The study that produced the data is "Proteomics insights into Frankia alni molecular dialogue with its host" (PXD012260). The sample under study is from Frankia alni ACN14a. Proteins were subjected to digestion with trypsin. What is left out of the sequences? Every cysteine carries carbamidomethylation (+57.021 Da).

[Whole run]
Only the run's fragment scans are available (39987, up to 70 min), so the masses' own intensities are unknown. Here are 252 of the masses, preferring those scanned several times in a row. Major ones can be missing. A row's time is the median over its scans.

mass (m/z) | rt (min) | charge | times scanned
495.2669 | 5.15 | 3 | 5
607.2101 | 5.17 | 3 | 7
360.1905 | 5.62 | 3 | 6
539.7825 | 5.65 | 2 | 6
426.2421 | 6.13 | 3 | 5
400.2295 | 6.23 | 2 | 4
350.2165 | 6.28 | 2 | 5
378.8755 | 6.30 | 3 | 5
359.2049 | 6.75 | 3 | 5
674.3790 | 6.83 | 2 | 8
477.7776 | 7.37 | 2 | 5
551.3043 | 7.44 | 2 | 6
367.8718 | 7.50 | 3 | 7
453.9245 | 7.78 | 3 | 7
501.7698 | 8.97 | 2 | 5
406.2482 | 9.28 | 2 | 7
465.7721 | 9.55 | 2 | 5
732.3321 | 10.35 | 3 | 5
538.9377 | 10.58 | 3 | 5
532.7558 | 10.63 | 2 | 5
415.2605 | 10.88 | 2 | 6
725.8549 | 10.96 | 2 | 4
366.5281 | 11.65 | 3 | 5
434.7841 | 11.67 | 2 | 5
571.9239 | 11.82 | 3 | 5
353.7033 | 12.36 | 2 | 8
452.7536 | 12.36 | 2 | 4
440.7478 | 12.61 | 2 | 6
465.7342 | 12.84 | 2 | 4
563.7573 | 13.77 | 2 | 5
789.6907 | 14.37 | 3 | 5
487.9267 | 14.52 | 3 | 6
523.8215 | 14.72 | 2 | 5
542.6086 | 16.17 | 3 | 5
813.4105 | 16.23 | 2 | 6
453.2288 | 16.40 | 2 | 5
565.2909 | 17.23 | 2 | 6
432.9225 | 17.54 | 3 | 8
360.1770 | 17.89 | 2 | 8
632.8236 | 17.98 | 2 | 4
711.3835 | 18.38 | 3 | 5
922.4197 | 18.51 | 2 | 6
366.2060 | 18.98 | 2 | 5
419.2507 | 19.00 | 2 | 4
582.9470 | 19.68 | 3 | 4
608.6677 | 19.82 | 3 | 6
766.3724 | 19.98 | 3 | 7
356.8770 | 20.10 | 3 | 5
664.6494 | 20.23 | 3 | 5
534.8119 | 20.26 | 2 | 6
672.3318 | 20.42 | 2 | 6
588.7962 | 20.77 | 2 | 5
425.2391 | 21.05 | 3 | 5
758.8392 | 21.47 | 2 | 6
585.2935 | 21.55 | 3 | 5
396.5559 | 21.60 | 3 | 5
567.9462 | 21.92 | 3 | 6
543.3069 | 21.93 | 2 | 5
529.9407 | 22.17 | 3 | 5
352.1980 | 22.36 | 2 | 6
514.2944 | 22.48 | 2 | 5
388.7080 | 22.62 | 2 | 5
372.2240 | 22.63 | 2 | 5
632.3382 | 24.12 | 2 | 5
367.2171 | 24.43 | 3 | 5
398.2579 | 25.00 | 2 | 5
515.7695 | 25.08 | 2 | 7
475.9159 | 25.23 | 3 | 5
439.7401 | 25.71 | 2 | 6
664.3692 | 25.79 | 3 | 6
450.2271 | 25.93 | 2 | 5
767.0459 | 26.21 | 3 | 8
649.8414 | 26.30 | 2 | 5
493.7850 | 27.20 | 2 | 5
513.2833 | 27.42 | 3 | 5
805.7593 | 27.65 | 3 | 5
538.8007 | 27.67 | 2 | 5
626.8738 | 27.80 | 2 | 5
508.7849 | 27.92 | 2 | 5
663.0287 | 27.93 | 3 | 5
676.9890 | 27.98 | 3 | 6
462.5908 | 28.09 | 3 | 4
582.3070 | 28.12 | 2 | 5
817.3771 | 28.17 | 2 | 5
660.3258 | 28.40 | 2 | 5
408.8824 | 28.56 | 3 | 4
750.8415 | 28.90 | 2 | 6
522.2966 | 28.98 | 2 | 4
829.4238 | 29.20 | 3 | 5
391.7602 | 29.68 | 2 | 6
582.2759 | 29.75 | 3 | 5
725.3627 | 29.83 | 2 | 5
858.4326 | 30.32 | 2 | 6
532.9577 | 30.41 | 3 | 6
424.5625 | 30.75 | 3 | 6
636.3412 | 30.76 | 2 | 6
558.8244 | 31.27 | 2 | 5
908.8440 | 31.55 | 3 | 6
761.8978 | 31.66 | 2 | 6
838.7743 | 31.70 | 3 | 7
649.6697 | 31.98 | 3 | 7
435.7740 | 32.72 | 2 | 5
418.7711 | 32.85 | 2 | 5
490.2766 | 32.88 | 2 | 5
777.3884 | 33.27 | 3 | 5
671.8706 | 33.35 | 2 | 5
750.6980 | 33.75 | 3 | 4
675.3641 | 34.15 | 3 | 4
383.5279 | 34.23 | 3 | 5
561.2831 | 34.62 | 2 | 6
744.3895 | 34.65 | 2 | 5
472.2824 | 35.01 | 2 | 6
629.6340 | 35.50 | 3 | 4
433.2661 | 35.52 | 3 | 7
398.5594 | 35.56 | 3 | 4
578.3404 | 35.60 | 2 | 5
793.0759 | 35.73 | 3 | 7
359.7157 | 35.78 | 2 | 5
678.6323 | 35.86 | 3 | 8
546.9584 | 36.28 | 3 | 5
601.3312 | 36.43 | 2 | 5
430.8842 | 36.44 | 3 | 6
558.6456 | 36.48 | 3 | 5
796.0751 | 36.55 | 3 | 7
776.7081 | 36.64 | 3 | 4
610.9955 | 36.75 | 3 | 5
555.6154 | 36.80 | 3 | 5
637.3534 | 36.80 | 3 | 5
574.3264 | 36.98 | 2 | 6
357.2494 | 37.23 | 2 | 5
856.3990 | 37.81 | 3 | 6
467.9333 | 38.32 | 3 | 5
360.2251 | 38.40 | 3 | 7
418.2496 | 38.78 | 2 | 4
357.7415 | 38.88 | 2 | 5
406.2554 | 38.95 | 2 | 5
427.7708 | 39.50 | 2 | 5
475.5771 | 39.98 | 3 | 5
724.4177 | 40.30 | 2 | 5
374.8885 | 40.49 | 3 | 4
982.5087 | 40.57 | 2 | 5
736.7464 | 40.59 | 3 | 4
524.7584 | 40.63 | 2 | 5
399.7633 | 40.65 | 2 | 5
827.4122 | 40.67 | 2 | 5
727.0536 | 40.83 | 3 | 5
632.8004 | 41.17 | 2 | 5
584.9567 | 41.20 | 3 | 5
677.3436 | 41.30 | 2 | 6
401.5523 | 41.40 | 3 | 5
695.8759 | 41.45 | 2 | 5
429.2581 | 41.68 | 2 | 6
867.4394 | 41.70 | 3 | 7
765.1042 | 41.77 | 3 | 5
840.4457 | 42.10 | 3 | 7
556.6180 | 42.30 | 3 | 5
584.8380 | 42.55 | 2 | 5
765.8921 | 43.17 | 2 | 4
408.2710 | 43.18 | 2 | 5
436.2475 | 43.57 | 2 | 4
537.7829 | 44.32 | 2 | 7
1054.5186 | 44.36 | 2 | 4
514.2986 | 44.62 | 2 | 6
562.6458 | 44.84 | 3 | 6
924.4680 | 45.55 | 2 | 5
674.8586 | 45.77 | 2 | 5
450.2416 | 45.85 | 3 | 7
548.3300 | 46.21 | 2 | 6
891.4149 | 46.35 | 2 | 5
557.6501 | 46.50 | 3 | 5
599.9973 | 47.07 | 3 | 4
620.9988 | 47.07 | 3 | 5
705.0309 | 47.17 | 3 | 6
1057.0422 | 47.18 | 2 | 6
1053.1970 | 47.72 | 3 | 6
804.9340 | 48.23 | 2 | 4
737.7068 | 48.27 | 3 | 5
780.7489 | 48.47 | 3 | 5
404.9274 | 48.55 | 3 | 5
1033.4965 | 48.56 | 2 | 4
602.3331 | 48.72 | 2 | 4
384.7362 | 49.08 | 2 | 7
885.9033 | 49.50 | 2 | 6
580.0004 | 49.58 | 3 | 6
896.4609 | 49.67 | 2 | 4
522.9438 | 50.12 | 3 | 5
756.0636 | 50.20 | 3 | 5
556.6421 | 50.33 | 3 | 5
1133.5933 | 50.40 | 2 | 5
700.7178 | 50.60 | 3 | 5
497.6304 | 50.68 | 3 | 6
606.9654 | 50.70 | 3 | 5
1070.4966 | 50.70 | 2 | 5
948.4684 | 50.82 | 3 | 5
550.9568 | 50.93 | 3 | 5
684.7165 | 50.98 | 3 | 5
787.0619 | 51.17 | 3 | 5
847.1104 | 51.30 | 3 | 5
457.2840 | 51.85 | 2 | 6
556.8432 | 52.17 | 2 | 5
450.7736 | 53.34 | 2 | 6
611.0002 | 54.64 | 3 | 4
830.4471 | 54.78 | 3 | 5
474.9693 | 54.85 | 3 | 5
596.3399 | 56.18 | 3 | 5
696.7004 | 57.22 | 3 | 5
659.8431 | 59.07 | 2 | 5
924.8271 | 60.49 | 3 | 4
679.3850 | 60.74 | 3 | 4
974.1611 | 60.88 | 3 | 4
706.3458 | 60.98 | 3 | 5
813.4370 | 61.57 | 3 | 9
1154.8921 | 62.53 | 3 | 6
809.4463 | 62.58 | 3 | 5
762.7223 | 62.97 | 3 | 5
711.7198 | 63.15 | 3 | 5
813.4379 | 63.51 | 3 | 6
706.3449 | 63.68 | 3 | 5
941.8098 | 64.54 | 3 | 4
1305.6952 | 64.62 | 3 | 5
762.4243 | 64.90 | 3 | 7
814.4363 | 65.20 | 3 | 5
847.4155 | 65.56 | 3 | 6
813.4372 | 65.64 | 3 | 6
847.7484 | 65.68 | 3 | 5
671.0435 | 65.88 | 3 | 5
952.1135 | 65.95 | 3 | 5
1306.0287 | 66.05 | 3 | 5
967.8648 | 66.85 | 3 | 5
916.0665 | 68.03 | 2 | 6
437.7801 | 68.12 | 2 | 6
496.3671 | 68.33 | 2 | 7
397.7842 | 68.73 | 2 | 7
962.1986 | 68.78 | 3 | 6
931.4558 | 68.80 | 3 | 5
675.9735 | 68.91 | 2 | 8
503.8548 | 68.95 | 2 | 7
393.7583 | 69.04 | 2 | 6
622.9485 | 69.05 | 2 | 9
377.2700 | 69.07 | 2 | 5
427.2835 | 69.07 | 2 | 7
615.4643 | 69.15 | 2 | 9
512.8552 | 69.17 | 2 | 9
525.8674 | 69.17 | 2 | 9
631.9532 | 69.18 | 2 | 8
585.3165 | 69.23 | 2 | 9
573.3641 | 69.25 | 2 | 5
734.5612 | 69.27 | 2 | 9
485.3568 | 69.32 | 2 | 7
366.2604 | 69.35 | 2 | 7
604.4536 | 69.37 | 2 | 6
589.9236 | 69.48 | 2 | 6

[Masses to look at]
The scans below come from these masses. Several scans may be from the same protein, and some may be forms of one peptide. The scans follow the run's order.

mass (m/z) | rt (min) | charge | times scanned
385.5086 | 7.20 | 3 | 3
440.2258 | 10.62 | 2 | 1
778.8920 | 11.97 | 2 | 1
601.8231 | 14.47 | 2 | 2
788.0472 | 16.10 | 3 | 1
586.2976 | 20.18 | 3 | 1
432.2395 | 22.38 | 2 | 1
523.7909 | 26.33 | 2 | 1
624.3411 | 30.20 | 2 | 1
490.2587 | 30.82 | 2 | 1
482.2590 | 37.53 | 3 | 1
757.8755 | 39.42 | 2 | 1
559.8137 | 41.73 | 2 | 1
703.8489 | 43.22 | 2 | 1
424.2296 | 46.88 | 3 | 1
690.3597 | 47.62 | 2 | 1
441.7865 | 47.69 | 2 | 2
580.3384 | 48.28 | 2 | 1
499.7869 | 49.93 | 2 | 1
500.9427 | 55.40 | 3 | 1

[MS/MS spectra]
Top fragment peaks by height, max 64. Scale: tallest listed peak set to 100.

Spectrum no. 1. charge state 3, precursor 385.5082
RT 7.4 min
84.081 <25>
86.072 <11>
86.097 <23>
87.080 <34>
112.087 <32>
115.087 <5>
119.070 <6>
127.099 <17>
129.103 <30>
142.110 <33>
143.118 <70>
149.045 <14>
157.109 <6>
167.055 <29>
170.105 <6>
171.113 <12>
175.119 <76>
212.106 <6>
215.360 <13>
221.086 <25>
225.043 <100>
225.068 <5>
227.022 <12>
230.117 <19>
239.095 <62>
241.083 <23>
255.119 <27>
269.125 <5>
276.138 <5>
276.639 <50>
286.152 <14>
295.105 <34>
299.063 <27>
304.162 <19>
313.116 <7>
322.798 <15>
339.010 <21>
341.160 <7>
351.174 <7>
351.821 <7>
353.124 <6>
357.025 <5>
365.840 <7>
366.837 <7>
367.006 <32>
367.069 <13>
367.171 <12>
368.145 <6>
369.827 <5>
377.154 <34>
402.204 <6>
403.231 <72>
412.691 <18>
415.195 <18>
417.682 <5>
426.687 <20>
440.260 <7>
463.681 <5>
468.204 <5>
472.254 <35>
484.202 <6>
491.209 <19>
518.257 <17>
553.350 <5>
Sequences that fit: unidentified

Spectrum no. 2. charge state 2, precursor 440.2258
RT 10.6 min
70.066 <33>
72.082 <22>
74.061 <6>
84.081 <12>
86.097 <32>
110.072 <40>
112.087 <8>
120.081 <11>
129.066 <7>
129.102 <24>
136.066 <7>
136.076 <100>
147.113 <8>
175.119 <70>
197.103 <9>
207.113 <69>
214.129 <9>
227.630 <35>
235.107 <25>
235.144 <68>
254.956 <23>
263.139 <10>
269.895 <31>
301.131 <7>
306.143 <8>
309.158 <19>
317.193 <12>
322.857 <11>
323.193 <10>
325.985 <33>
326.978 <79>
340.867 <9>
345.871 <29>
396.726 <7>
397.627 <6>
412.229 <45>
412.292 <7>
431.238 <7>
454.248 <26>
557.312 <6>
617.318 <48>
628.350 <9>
Sequences that fit:
1. YVYHAAR (0.90)
Explained peaks:
imm. Y	136.08
y1	175.12
a2	235.14
y5	617.32
imm. H	110.07
y4++	227.63
y4	454.25
imm. V	72.08
y5++	309.16
y3	317.19
b2	263.14
imm. R-NH3	112.09
internal-YH	301.13

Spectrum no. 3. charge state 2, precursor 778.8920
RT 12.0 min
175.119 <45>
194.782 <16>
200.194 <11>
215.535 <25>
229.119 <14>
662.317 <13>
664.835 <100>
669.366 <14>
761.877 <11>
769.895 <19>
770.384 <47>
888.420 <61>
Sequences that fit:
1. VEANVRPENSASQR (0.90)
Explained peaks:
y12++	664.84
y8	888.42
precursor-NH3++	770.38
y1	175.12
precursor-H2O++	769.90
b6	669.37
b2	229.12
y6	662.32

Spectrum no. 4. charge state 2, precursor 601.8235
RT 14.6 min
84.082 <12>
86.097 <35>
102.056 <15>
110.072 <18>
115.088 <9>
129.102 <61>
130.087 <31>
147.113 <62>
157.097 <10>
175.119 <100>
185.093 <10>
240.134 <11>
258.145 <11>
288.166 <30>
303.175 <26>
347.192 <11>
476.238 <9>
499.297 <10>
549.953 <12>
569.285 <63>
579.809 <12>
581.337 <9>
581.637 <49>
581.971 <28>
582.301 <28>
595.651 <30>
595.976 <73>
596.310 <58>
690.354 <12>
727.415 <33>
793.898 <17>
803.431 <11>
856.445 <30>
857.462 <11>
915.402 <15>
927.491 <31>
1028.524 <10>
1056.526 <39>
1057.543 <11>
Sequences that fit:
1. TRQLVEEAEK (0.99)
Explained peaks:
y1	147.11
y1-H2O	129.10
b9	1056.53
imm. L/I	86.10
b6	727.42
b8	927.49
y1-NH3	130.09
b7	856.45
imm. E	102.06
imm. K-NH3	84.08
y3	347.19
y2-H2O	258.15
b4	499.30
b5-NH3	581.34
y4	476.24

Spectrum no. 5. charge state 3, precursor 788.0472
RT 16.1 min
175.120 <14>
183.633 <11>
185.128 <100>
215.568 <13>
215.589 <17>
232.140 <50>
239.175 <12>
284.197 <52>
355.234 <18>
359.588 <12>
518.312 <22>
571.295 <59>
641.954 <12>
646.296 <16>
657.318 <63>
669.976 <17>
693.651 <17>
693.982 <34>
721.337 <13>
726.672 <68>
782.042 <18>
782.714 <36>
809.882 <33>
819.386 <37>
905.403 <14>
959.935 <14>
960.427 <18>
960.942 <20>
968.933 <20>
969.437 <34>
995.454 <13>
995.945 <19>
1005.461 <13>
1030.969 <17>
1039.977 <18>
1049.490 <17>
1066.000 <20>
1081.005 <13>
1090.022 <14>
Sequences that fit:
1. ALVAAGAGDHADGDRPGAEAGRDGR (0.90)
Explained peaks:
b2	185.13
y23+++	726.67
y13++	657.32
y11++	571.30
b3	284.20
y2	232.14
y20++ isotope	969.44
y22+++ isotope	693.98
y16-H2O++	809.88
b23++	1066.00
y20++	968.93
y21-NH3++	995.95
y20-NH3++	960.43
y22++	1039.98
precursor-H2O+++	782.04
b4	355.23
y22-H2O++	1030.97
y22+++	693.65
y20-H2O++	959.94
y1	175.12
y21-H2O++	995.45

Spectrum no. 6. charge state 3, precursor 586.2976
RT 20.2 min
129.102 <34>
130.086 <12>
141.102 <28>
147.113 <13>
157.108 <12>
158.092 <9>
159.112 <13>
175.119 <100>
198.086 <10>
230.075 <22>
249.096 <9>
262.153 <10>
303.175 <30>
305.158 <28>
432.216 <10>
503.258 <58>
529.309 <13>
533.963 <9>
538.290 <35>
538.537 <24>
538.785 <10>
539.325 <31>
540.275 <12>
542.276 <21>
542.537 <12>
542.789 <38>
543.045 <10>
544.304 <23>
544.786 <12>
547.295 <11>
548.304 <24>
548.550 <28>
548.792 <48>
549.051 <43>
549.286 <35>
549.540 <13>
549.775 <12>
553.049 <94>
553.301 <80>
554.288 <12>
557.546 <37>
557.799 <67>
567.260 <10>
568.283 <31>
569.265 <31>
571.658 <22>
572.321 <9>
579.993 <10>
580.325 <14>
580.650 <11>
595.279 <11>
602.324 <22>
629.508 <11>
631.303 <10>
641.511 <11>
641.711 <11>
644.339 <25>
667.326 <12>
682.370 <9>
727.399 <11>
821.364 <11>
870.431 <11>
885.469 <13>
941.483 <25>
Sequences that fit: no reliable match

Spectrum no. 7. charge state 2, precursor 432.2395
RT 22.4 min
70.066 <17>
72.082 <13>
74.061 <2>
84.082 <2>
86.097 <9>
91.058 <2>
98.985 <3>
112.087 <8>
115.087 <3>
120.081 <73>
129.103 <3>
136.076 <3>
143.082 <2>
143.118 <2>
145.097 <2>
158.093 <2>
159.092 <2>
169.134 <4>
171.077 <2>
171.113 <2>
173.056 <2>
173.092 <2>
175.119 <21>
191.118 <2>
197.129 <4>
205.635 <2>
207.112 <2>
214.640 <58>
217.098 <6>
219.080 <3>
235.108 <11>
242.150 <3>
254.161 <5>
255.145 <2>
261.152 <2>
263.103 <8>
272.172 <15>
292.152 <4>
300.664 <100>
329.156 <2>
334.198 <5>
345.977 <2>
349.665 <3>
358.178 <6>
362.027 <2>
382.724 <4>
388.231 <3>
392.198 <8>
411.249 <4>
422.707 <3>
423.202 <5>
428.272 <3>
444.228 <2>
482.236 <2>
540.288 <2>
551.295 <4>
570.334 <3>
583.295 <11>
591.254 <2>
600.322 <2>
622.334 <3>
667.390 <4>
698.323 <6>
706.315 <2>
Sequences that fit:
1. AAVAYGVGR (0.90)
Explained peaks:
y1	175.12
imm. V	72.08
imm. R-NH3	112.09
y5	551.30
a2	115.09
y6	622.33
imm. Y	136.08
y4	388.23
b3	242.15
b2	143.08
y1-NH3	158.09

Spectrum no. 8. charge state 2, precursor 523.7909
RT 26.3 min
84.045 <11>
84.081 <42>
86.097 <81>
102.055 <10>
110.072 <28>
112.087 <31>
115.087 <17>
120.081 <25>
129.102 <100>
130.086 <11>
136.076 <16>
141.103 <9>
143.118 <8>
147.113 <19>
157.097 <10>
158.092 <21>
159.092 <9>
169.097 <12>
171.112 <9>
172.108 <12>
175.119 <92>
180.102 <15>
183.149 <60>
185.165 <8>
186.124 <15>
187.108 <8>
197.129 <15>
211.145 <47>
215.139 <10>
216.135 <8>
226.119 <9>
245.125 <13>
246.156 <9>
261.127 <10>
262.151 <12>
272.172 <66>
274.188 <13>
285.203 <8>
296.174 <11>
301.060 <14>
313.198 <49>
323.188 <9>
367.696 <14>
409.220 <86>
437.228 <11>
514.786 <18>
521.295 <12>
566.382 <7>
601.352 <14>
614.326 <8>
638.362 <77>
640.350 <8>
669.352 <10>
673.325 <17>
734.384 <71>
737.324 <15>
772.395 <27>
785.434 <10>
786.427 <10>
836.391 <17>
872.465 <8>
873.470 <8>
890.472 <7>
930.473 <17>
Sequences that fit:
1. VGRPLDFSR (0.99)
Explained peaks:
a2	129.10
y1	175.12
y3	409.22
imm. L/I	86.10
b6	638.36
y6	734.38
internal-PL-CO	183.15
b3	313.20
internal-PL	211.15
imm. R-NH3	112.09
imm. F	120.08
y1-NH3	158.09
precursor-H2O++	514.79
y8-NH3	930.47
y6++	367.70
y2-NH3	245.13
y2	262.15
y7-NH3++	437.23
b3-NH3	296.17
b7	785.43
b2	157.10
b8	872.47
b8 isotope	873.47
a3	285.20

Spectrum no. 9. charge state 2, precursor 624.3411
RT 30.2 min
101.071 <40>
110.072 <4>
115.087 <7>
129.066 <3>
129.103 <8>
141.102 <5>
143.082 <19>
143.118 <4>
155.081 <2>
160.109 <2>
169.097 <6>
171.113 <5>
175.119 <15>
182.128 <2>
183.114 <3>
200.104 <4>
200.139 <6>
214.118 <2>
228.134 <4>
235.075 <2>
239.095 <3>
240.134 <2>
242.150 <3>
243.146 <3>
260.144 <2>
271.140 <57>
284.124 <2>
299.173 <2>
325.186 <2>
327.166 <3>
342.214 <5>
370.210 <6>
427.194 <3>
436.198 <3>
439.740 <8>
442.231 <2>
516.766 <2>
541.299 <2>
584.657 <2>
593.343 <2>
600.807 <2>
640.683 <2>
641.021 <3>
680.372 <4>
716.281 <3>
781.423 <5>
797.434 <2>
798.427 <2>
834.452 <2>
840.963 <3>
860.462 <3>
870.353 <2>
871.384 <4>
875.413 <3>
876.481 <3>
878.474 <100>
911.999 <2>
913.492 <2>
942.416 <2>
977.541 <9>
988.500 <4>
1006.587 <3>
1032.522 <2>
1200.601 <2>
Sequences that fit:
1. AAQVPTSGVVYR (0.99)
Explained peaks:
y8	878.47
b3	271.14
imm. Q	101.07
b2	143.08
y1	175.12
y9	977.54
y8++	439.74
a2	115.09
internal-QV-CO	200.14
b4	370.21
a4	342.21
y7	781.42
internal-AQ	200.10
y6	680.37
internal-QV	228.13
a3	243.15
y8-H2O	860.46
y5	593.34
internal-QVP	325.19
internal-PTSGV	442.23
internal-PTSGVV	541.30
internal-AQV	299.17

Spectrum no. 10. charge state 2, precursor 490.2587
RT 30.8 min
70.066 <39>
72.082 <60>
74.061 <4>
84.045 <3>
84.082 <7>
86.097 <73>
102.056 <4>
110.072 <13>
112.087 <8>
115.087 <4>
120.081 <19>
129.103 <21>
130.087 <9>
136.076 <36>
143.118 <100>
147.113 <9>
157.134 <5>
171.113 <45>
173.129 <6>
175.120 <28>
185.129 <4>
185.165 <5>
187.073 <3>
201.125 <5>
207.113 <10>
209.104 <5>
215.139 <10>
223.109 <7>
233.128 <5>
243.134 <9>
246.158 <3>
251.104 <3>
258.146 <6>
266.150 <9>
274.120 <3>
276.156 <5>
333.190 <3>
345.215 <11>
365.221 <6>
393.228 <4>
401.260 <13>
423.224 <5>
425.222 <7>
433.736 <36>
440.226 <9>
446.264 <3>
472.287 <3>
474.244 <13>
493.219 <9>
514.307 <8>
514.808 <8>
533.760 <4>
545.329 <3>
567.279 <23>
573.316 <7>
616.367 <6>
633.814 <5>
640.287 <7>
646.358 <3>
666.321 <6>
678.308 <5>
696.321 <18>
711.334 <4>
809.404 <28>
Sequences that fit:
1. AVLEGSFEK (0.99)
Explained peaks:
a2	143.12
imm. L/I	86.10
imm. V	72.08
b2	171.11
y7	809.40
y5	567.28
y1-H2O	129.10
imm. F	120.08
y6	696.32
internal-LE-CO	215.14
y1	147.11
internal-LE	243.13
y1-NH3	130.09
imm. K-NH3	84.08
y2-H2O	258.15
y6-H2O	678.31
y2	276.16
y3	423.22
imm. E	102.06
internal-EG	187.07
imm. E-H2O	84.05
Likely co-fragmented peptide: YSIAVTPTK, charge 2, m/z 490.28; its peaks: b2 251.10, y3 345.22, y4 446.26, y5 545.33, y6 616.37

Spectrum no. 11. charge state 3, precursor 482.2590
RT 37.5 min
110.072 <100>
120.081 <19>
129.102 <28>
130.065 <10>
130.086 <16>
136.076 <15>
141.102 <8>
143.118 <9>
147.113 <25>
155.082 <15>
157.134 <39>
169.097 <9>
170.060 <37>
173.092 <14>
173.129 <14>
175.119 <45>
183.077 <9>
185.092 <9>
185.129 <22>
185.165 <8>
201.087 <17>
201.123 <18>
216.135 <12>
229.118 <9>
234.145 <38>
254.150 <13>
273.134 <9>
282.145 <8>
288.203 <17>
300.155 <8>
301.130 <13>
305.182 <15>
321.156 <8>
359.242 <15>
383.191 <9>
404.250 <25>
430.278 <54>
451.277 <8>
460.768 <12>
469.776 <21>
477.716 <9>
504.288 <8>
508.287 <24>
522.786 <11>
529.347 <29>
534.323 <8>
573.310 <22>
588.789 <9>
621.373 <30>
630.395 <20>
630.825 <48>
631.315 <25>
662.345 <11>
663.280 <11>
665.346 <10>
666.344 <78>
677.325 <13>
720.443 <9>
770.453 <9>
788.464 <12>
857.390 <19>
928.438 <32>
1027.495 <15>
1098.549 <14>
Sequences that fit:
1. IADEDRLLDVASK (0.98)
Explained peaks:
y12++	666.34
y11++	630.83
a2	157.13
y2	234.15
y1-H2O	129.10
y4	404.25
y1	147.11
b2	185.13
y10++	573.31
y1-NH3	130.09
y3	305.18
y2-H2O	216.14
y8++	451.28
b3	300.16
b3-H2O	282.15

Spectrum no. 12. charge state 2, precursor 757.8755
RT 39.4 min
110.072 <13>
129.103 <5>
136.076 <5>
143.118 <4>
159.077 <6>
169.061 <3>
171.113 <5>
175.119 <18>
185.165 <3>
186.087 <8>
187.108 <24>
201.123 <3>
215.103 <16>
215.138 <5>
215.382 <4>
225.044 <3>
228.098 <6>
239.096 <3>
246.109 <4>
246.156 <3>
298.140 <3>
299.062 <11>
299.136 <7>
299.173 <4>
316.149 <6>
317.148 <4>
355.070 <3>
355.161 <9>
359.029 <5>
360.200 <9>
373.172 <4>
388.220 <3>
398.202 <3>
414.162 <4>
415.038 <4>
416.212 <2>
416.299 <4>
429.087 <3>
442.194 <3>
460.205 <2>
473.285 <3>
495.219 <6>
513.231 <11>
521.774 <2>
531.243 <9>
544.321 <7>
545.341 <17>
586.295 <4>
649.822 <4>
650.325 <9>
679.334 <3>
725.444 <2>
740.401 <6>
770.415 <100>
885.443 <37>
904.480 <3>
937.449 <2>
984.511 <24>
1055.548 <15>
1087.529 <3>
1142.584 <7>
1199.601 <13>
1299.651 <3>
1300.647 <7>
Sequences that fit:
1. DVTGSAVDPEALGQR (0.99)
Explained peaks:
y7	770.42
y8	885.44
a2	187.11
y9	984.51
y1	175.12
b2	215.10
y10	1055.55
y12	1199.60
b6-H2O	513.23
b4-H2O	355.16
b6	531.24
y3	360.20
internal-GQ	186.09
y5	544.32
y13	1300.65
y11	1142.58
internal-TGS-H2O	228.10
b3	316.15
internal-TG	159.08
internal-AV	171.11
internal-TGSA	317.15
internal-LGQ	299.17
b4	373.17
internal-TGS	246.11
internal-AV-CO	143.12
y4	473.29
b5-H2O	442.19
b3-H2O	298.14
internal-VT	201.12
b5	460.21

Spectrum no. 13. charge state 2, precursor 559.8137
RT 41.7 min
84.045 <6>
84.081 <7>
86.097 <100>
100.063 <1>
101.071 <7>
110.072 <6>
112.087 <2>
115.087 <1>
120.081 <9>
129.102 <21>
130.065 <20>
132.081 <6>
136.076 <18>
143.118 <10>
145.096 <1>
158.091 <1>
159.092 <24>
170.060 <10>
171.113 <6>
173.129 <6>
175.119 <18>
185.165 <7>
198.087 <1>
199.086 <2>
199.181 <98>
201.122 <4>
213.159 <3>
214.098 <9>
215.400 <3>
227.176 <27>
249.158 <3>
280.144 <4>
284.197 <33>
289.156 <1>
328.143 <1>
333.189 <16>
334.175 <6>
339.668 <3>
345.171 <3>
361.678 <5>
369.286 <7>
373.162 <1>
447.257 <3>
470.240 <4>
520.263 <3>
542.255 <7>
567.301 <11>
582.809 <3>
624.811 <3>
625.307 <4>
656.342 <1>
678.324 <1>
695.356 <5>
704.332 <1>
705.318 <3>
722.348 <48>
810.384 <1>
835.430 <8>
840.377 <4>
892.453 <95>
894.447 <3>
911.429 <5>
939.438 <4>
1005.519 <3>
Sequences that fit:
1. LIGIYPEGTR (0.99)
Explained peaks:
imm. L/I	86.10
a2	199.18
y8	892.45
y6	722.35
b3	284.20
b2	227.18
y1	175.12
imm. Y	136.08
y3	333.19
internal-IG-CO	143.12
y7	835.43
y5-NH3	542.26
imm. E-H2O	84.05
internal-GIY	334.18
internal-IG	171.11
y6++	361.68
y5++	280.14
y6-NH3	705.32
imm. R-NH3	112.09
y1-NH3	158.09
y6-H2O	704.33

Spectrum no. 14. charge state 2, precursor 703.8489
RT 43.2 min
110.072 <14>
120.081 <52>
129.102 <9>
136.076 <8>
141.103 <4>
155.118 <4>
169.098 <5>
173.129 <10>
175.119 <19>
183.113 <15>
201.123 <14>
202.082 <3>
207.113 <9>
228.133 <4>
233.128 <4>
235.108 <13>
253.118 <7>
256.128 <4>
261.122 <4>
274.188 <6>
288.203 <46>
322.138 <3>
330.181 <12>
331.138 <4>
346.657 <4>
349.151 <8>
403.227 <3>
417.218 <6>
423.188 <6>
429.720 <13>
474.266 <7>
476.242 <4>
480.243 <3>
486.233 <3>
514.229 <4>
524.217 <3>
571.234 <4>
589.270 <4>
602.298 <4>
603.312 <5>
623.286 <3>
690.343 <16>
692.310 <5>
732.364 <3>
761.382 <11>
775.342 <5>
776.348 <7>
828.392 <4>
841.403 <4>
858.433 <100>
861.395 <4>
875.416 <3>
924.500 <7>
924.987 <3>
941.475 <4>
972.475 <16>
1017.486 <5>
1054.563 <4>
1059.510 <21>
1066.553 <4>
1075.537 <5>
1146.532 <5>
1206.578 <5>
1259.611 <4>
Sequences that fit:
1. LSFSNPASEADLR (0.99)
Explained peaks:
y8	858.43
imm. F	120.08
y2	288.20
y10	1059.51
y1	175.12
y6	690.34
y9	972.48
b2-H2O	183.11
b2	201.12
internal-SF	235.11
y8++	429.72
b3-H2O	330.18
y7	761.38
a2	173.13
internal-SF-CO	207.11
internal-FSN	349.15
y4	474.27
b4-H2O	417.22
internal-PA	169.10
y5	603.31
y11	1206.58
internal-PASEAD	571.23
internal-PA-CO	141.10
y8-NH3	841.40
internal-PAS	256.13
internal-SFS	322.14
y3	403.23
internal-SN	202.08

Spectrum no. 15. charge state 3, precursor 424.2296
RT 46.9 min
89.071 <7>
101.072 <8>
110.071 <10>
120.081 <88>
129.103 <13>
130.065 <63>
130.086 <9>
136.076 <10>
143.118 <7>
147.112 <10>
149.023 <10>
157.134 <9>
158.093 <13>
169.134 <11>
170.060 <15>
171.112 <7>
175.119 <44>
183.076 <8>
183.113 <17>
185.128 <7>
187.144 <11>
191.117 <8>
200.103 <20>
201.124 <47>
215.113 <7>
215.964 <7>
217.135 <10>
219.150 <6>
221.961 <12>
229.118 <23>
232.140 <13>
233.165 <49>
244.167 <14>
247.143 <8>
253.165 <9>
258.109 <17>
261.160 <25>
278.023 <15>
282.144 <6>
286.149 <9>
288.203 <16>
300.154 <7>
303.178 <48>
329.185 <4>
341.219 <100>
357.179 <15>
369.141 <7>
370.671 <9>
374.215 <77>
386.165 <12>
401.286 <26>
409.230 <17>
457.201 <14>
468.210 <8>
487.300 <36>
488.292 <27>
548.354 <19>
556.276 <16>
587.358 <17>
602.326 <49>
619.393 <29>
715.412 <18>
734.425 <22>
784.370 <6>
Sequences that fit:
1. AQADAVLDLAAGR (0.99)
Explained peaks:
y4	374.22
y6	602.33
y3	303.18
y1	175.12
y5	487.30
b2	200.10
y7	715.41
internal-ADA	258.11
b6	556.28
internal-ADAV	357.18
b5	457.20
y2	232.14
y1-NH3	158.09
b4	386.17
y3-NH3	286.15
b2-NH3	183.08
imm. Q	101.07
y2-NH3	215.11
b4-NH3	369.14
internal-DLA	300.15

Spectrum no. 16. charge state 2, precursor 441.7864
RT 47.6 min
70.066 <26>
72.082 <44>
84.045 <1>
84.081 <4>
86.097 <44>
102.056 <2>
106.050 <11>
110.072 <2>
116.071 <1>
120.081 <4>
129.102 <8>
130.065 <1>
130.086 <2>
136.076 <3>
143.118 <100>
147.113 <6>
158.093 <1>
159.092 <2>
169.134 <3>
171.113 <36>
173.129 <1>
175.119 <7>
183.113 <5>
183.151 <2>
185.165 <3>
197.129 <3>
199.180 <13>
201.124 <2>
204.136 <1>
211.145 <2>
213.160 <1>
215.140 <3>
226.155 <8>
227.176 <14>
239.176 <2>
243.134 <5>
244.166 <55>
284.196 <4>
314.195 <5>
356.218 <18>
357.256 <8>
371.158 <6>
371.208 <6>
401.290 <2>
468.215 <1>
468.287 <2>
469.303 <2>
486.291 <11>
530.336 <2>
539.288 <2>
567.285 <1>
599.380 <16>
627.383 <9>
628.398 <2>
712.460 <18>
Sequences that fit:
1. AVLLELPK (0.99)
Explained peaks:
a2	143.12
y2	244.17
imm. L/I	86.10
imm. V	72.08
b2	171.11
imm. P	70.07
y6	712.46
internal-LLE	356.22
y5	599.38
internal-LL	227.18
internal-LL-CO	199.18
y4	486.29
y2-H2O	226.16
y1-H2O	129.10
y1	147.11
internal-LE	243.13
b3	284.20
imm. K-NH3	84.08
internal-VL-CO	185.17
internal-LE-CO	215.14
y4-H2O	468.29
internal-LLEL	469.30
imm. E	102.06
y1-NH3	130.09
internal-LP	211.15
internal-LP-CO	183.15
imm. E-H2O	84.05
internal-VL	213.16

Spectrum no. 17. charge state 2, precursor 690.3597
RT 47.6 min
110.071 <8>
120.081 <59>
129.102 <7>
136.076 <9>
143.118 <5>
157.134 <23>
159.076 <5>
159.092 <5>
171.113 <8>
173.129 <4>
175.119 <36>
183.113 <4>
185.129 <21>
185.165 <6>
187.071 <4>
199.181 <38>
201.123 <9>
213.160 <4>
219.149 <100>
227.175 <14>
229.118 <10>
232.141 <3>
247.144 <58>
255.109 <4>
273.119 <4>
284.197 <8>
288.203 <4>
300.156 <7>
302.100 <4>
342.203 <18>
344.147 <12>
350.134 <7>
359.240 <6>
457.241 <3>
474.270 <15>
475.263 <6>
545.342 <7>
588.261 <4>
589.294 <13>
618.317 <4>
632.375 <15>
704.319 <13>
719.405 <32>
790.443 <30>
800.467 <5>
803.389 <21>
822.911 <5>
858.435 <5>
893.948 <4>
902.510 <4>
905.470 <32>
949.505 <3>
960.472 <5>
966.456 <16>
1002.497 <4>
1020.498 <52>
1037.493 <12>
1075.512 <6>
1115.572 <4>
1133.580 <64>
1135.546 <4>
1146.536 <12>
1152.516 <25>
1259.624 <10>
Sequences that fit:
1. FVLDDASSSVAIR (0.99)
Explained peaks:
a2	219.15
y11	1133.58
imm. F	120.08
b2	247.14
y10	1020.50
y1	175.12
y7	719.41
y9	905.47
y8	790.44
internal-AI-CO	157.13
internal-AI	185.13
y6	632.38
internal-LDD	344.15
internal-LD	229.12
internal-LD-CO	201.12
internal-VAI	284.20
internal-VA	171.11
y5	545.34
internal-VL-CO	185.17
y3	359.24
internal-VA-CO	143.12
internal-AS	159.08
internal-VL	213.16
y11-H2O	1115.57
y2	288.20
internal-DA	187.07
internal-DDA	302.10
b4-H2O	457.24

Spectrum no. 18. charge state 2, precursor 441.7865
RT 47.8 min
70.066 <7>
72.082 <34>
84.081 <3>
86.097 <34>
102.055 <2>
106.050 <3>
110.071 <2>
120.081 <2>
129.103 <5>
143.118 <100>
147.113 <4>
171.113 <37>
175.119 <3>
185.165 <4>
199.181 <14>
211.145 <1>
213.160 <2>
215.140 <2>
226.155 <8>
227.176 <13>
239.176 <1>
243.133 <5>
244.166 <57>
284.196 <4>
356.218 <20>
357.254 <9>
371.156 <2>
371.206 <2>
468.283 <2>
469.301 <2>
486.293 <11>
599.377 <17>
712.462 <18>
The same precursor as scan 16 and at about the same time. The peaks in common include that scan's b2, b3, y1, y2, y4, y5 and y6.
Sequences that fit:
1. AVLLELPK (0.99)
Explained peaks:
a2	143.12
y2	244.17
b2	171.11
imm. L/I	86.10
imm. V	72.08
internal-LLE	356.22
y6	712.46
y5	599.38
internal-LL-CO	199.18
internal-LL	227.18
y4	486.29
y3	357.25
y2-H2O	226.16
imm. P	70.07
y1-H2O	129.10
internal-LE	243.13
b3	284.20
y1	147.11
internal-VL-CO	185.17
imm. K-NH3	84.08
internal-LLEL	469.30
y4-H2O	468.28
internal-VL	213.16
internal-LE-CO	215.14
imm. E	102.06
internal-LP	211.15

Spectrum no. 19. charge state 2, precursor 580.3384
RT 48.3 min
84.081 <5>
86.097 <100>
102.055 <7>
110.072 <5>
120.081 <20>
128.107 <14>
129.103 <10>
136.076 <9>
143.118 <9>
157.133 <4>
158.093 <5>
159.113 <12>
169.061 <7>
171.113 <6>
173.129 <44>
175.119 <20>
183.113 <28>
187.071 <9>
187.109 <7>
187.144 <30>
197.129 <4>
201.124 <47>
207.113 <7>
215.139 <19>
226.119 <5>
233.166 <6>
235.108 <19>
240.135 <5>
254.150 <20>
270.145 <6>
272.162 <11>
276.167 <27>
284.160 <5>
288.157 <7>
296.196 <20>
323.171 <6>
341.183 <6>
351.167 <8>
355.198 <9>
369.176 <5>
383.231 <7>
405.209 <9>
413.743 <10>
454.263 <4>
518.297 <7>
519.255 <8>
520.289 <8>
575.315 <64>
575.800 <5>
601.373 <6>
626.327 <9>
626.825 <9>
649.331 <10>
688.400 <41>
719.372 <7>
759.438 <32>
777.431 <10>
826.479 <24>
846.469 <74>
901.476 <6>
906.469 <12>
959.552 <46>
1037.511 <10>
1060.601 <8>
Sequences that fit:
1. VTLSALGIETR (0.99)
Explained peaks:
imm. L/I	86.10
y8	846.47
y5	575.32
b2	201.12
y9	959.55
a2	173.13
y6	688.40
y7	759.44
internal-TL-CO	187.14
b2-H2O	183.11
y2	276.17
y1	175.12
internal-LSA-H2O	254.15
b3-H2O	296.20
internal-TL	215.14
internal-LSA	272.16
y3	405.21
internal-LG-CO	143.12
y10	1060.60
y4	518.30
imm. E	102.06
b4-H2O	383.23
internal-LG	171.11
y1-NH3	158.09
internal-TL-H2O	197.13
b5-H2O	454.26
Likely co-fragmented peptide: EGISVTLMEKETFPR, charge 3, m/z 579.63; its peaks: b2 187.07, y4 520.29, y5 649.33, y6 777.43, y7 906.47, y8 1037.51

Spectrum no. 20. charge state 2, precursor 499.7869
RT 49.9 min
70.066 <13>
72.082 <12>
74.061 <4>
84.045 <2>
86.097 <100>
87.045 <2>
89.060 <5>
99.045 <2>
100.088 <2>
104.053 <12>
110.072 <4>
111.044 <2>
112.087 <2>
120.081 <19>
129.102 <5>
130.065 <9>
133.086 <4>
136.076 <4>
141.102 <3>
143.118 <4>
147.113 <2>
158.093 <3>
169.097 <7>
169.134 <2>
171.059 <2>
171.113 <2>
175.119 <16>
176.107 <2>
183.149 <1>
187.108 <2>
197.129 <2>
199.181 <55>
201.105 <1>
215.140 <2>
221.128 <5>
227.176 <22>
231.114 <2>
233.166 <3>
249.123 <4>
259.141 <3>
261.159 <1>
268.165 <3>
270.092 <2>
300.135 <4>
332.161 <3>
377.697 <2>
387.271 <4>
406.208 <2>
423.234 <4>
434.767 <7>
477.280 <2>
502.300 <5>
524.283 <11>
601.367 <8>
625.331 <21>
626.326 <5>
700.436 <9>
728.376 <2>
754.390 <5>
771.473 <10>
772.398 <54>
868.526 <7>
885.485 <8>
Sequences that fit:
1. ILFTTFTR (0.99)
Explained peaks:
imm. L/I	86.10
a2	199.18
y6	772.40
b2	227.18
y5	625.33
imm. F	120.08
y1	175.12
y4	524.28
y7	885.49
internal-FT-CO	221.13
y6-H2O	754.39
y3	423.23
imm. T	74.06
internal-FT	249.12
internal-LF-CO	233.17
y2-NH3	259.14
y1-NH3	158.09
internal-FT-H2O	231.11
y6-H2O++	377.70
imm. R-NH3	112.09
y3-NH3	406.21
internal-LF	261.16
Likely co-fragmented peptide: MPAVVDLVR, charge 2, m/z 500.29; its peaks: y3 387.27, y4 502.30, y5 601.37, y6 700.44, y7 771.47, y8 868.53

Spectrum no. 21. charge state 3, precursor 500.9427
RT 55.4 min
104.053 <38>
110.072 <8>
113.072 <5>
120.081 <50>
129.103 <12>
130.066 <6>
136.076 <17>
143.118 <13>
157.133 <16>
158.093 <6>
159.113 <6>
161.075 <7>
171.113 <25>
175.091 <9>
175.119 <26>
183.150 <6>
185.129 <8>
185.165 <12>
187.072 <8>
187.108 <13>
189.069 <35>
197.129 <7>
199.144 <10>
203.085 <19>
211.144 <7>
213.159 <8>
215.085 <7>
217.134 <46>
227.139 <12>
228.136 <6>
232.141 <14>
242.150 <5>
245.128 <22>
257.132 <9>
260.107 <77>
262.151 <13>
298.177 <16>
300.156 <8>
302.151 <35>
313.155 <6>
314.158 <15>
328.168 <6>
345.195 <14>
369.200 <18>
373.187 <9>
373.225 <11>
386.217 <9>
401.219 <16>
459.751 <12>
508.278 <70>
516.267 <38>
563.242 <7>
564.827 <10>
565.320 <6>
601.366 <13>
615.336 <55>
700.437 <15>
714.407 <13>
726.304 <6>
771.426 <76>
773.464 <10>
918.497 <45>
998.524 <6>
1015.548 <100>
Sequences that fit:
1. IGMALPFGVVFHGR (0.99)
Explained peaks:
y9	1015.55
internal-GMA	260.11
y7	771.43
y9++	508.28
y5	615.34
imm. F	120.08
internal-PF-CO	217.13
y8	918.50
y4	516.27
imm. M	104.05
b3	302.15
internal-GM	189.07
y1	175.12
b2	171.11
internal-PF	245.13
internal-MA	203.09
y3	369.20
internal-AL-CO	157.13
internal-PFGV	401.22
y2	232.14
a4	345.20
a2	143.12
y6	714.41
y8++	459.75
internal-VV	199.14
b4	373.19
y7++	386.22
internal-MA-CO	175.09
imm. H	110.07
internal-AL	185.13
internal-LP	211.14
internal-GM-CO	161.08
y1-NH3	158.09
b6-H2O	565.32
y9-NH3	998.52
internal-LP-CO	183.15

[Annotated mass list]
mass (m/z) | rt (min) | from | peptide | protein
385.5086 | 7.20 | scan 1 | unknown | -
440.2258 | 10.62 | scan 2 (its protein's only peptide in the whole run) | YVYHAAR | Esterase (Q0RU30) (rests on one peptide)
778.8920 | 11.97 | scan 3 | VEANVRPENSASQR | Ribosomal-protein-alanine N-acetyltransferase (Q0RC14)
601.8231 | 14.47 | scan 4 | TRQLVEEAEK | DNA 3'-5' helicase (Q0RC75)
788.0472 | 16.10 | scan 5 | ALVAAGAGDHADGDRPGAEAGRDGR | hemC
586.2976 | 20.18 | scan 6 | unknown | -
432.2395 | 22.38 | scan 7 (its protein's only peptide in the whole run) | AAVAYGVGR | lysA (rests on one peptide)
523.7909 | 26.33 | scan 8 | VGRPLDFSR | 1-acylglycerol-3-phosphate O-acyltransferase (Q0RFL5)
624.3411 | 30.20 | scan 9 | AAQVPTSGVVYR | DNA 3'-5' helicase (Q0RC75)
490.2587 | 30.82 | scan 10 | AVLEGSFEK | DNA 3'-5' helicase (Q0RC75)
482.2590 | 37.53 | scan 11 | IADEDRLLDVASK | DNA 3'-5' helicase (Q0RC75)
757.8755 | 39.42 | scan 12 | DVTGSAVDPEALGQR | hemC
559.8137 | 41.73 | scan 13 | LIGIYPEGTR | 1-acylglycerol-3-phosphate O-acyltransferase (Q0RFL5)
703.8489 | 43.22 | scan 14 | LSFSNPASEADLR | DNA 3'-5' helicase (Q0RC75)
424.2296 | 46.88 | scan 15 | AQADAVLDLAAGR | DNA 3'-5' helicase (Q0RC75)
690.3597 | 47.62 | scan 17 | FVLDDASSSVAIR | hemC
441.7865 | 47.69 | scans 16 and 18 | AVLLELPK | DNA 3'-5' helicase (Q0RC75)
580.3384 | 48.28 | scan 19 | VTLSALGIETR | DNA 3'-5' helicase (Q0RC75)
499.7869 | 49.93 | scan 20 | ILFTTFTR | DNA 3'-5' helicase (Q0RC75)
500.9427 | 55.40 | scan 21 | IGMALPFGVVFHGR | Ribosomal-protein-alanine N-acetyltransferase (Q0RC14)

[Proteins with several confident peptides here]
- Scans 3 and 21: 2 peptides of Ribosomal-protein-alanine N-acetyltransferase (FRAAL6393, Q0RC14). These scans cover residues 79-92 and 146-159 of its 211 residues.
- Scans 4, 9, 10, 11, 14, 15, 16, 18, 19 and 20: 9 peptides of DNA 3'-5' helicase (FRAAL6329, Q0RC75). These scans cover residues 66-73, 158-170, 174-186, 221-242, 294-301, 451-462, 506-516 and 605-614 of its 719 residues.
- Scans 5, 12 and 17: 3 peptides of Porphobilinogen deaminase (hemC, Q0RS16). These scans cover residues 240-264, 295-307 and 371-385 of its 402 residues.
- Scans 8 and 13: 2 peptides of 1-acylglycerol-3-phosphate O-acyltransferase (FRAAL5087, Q0RFL5). These scans cover residues 116-125 and 177-185 of its 318 residues.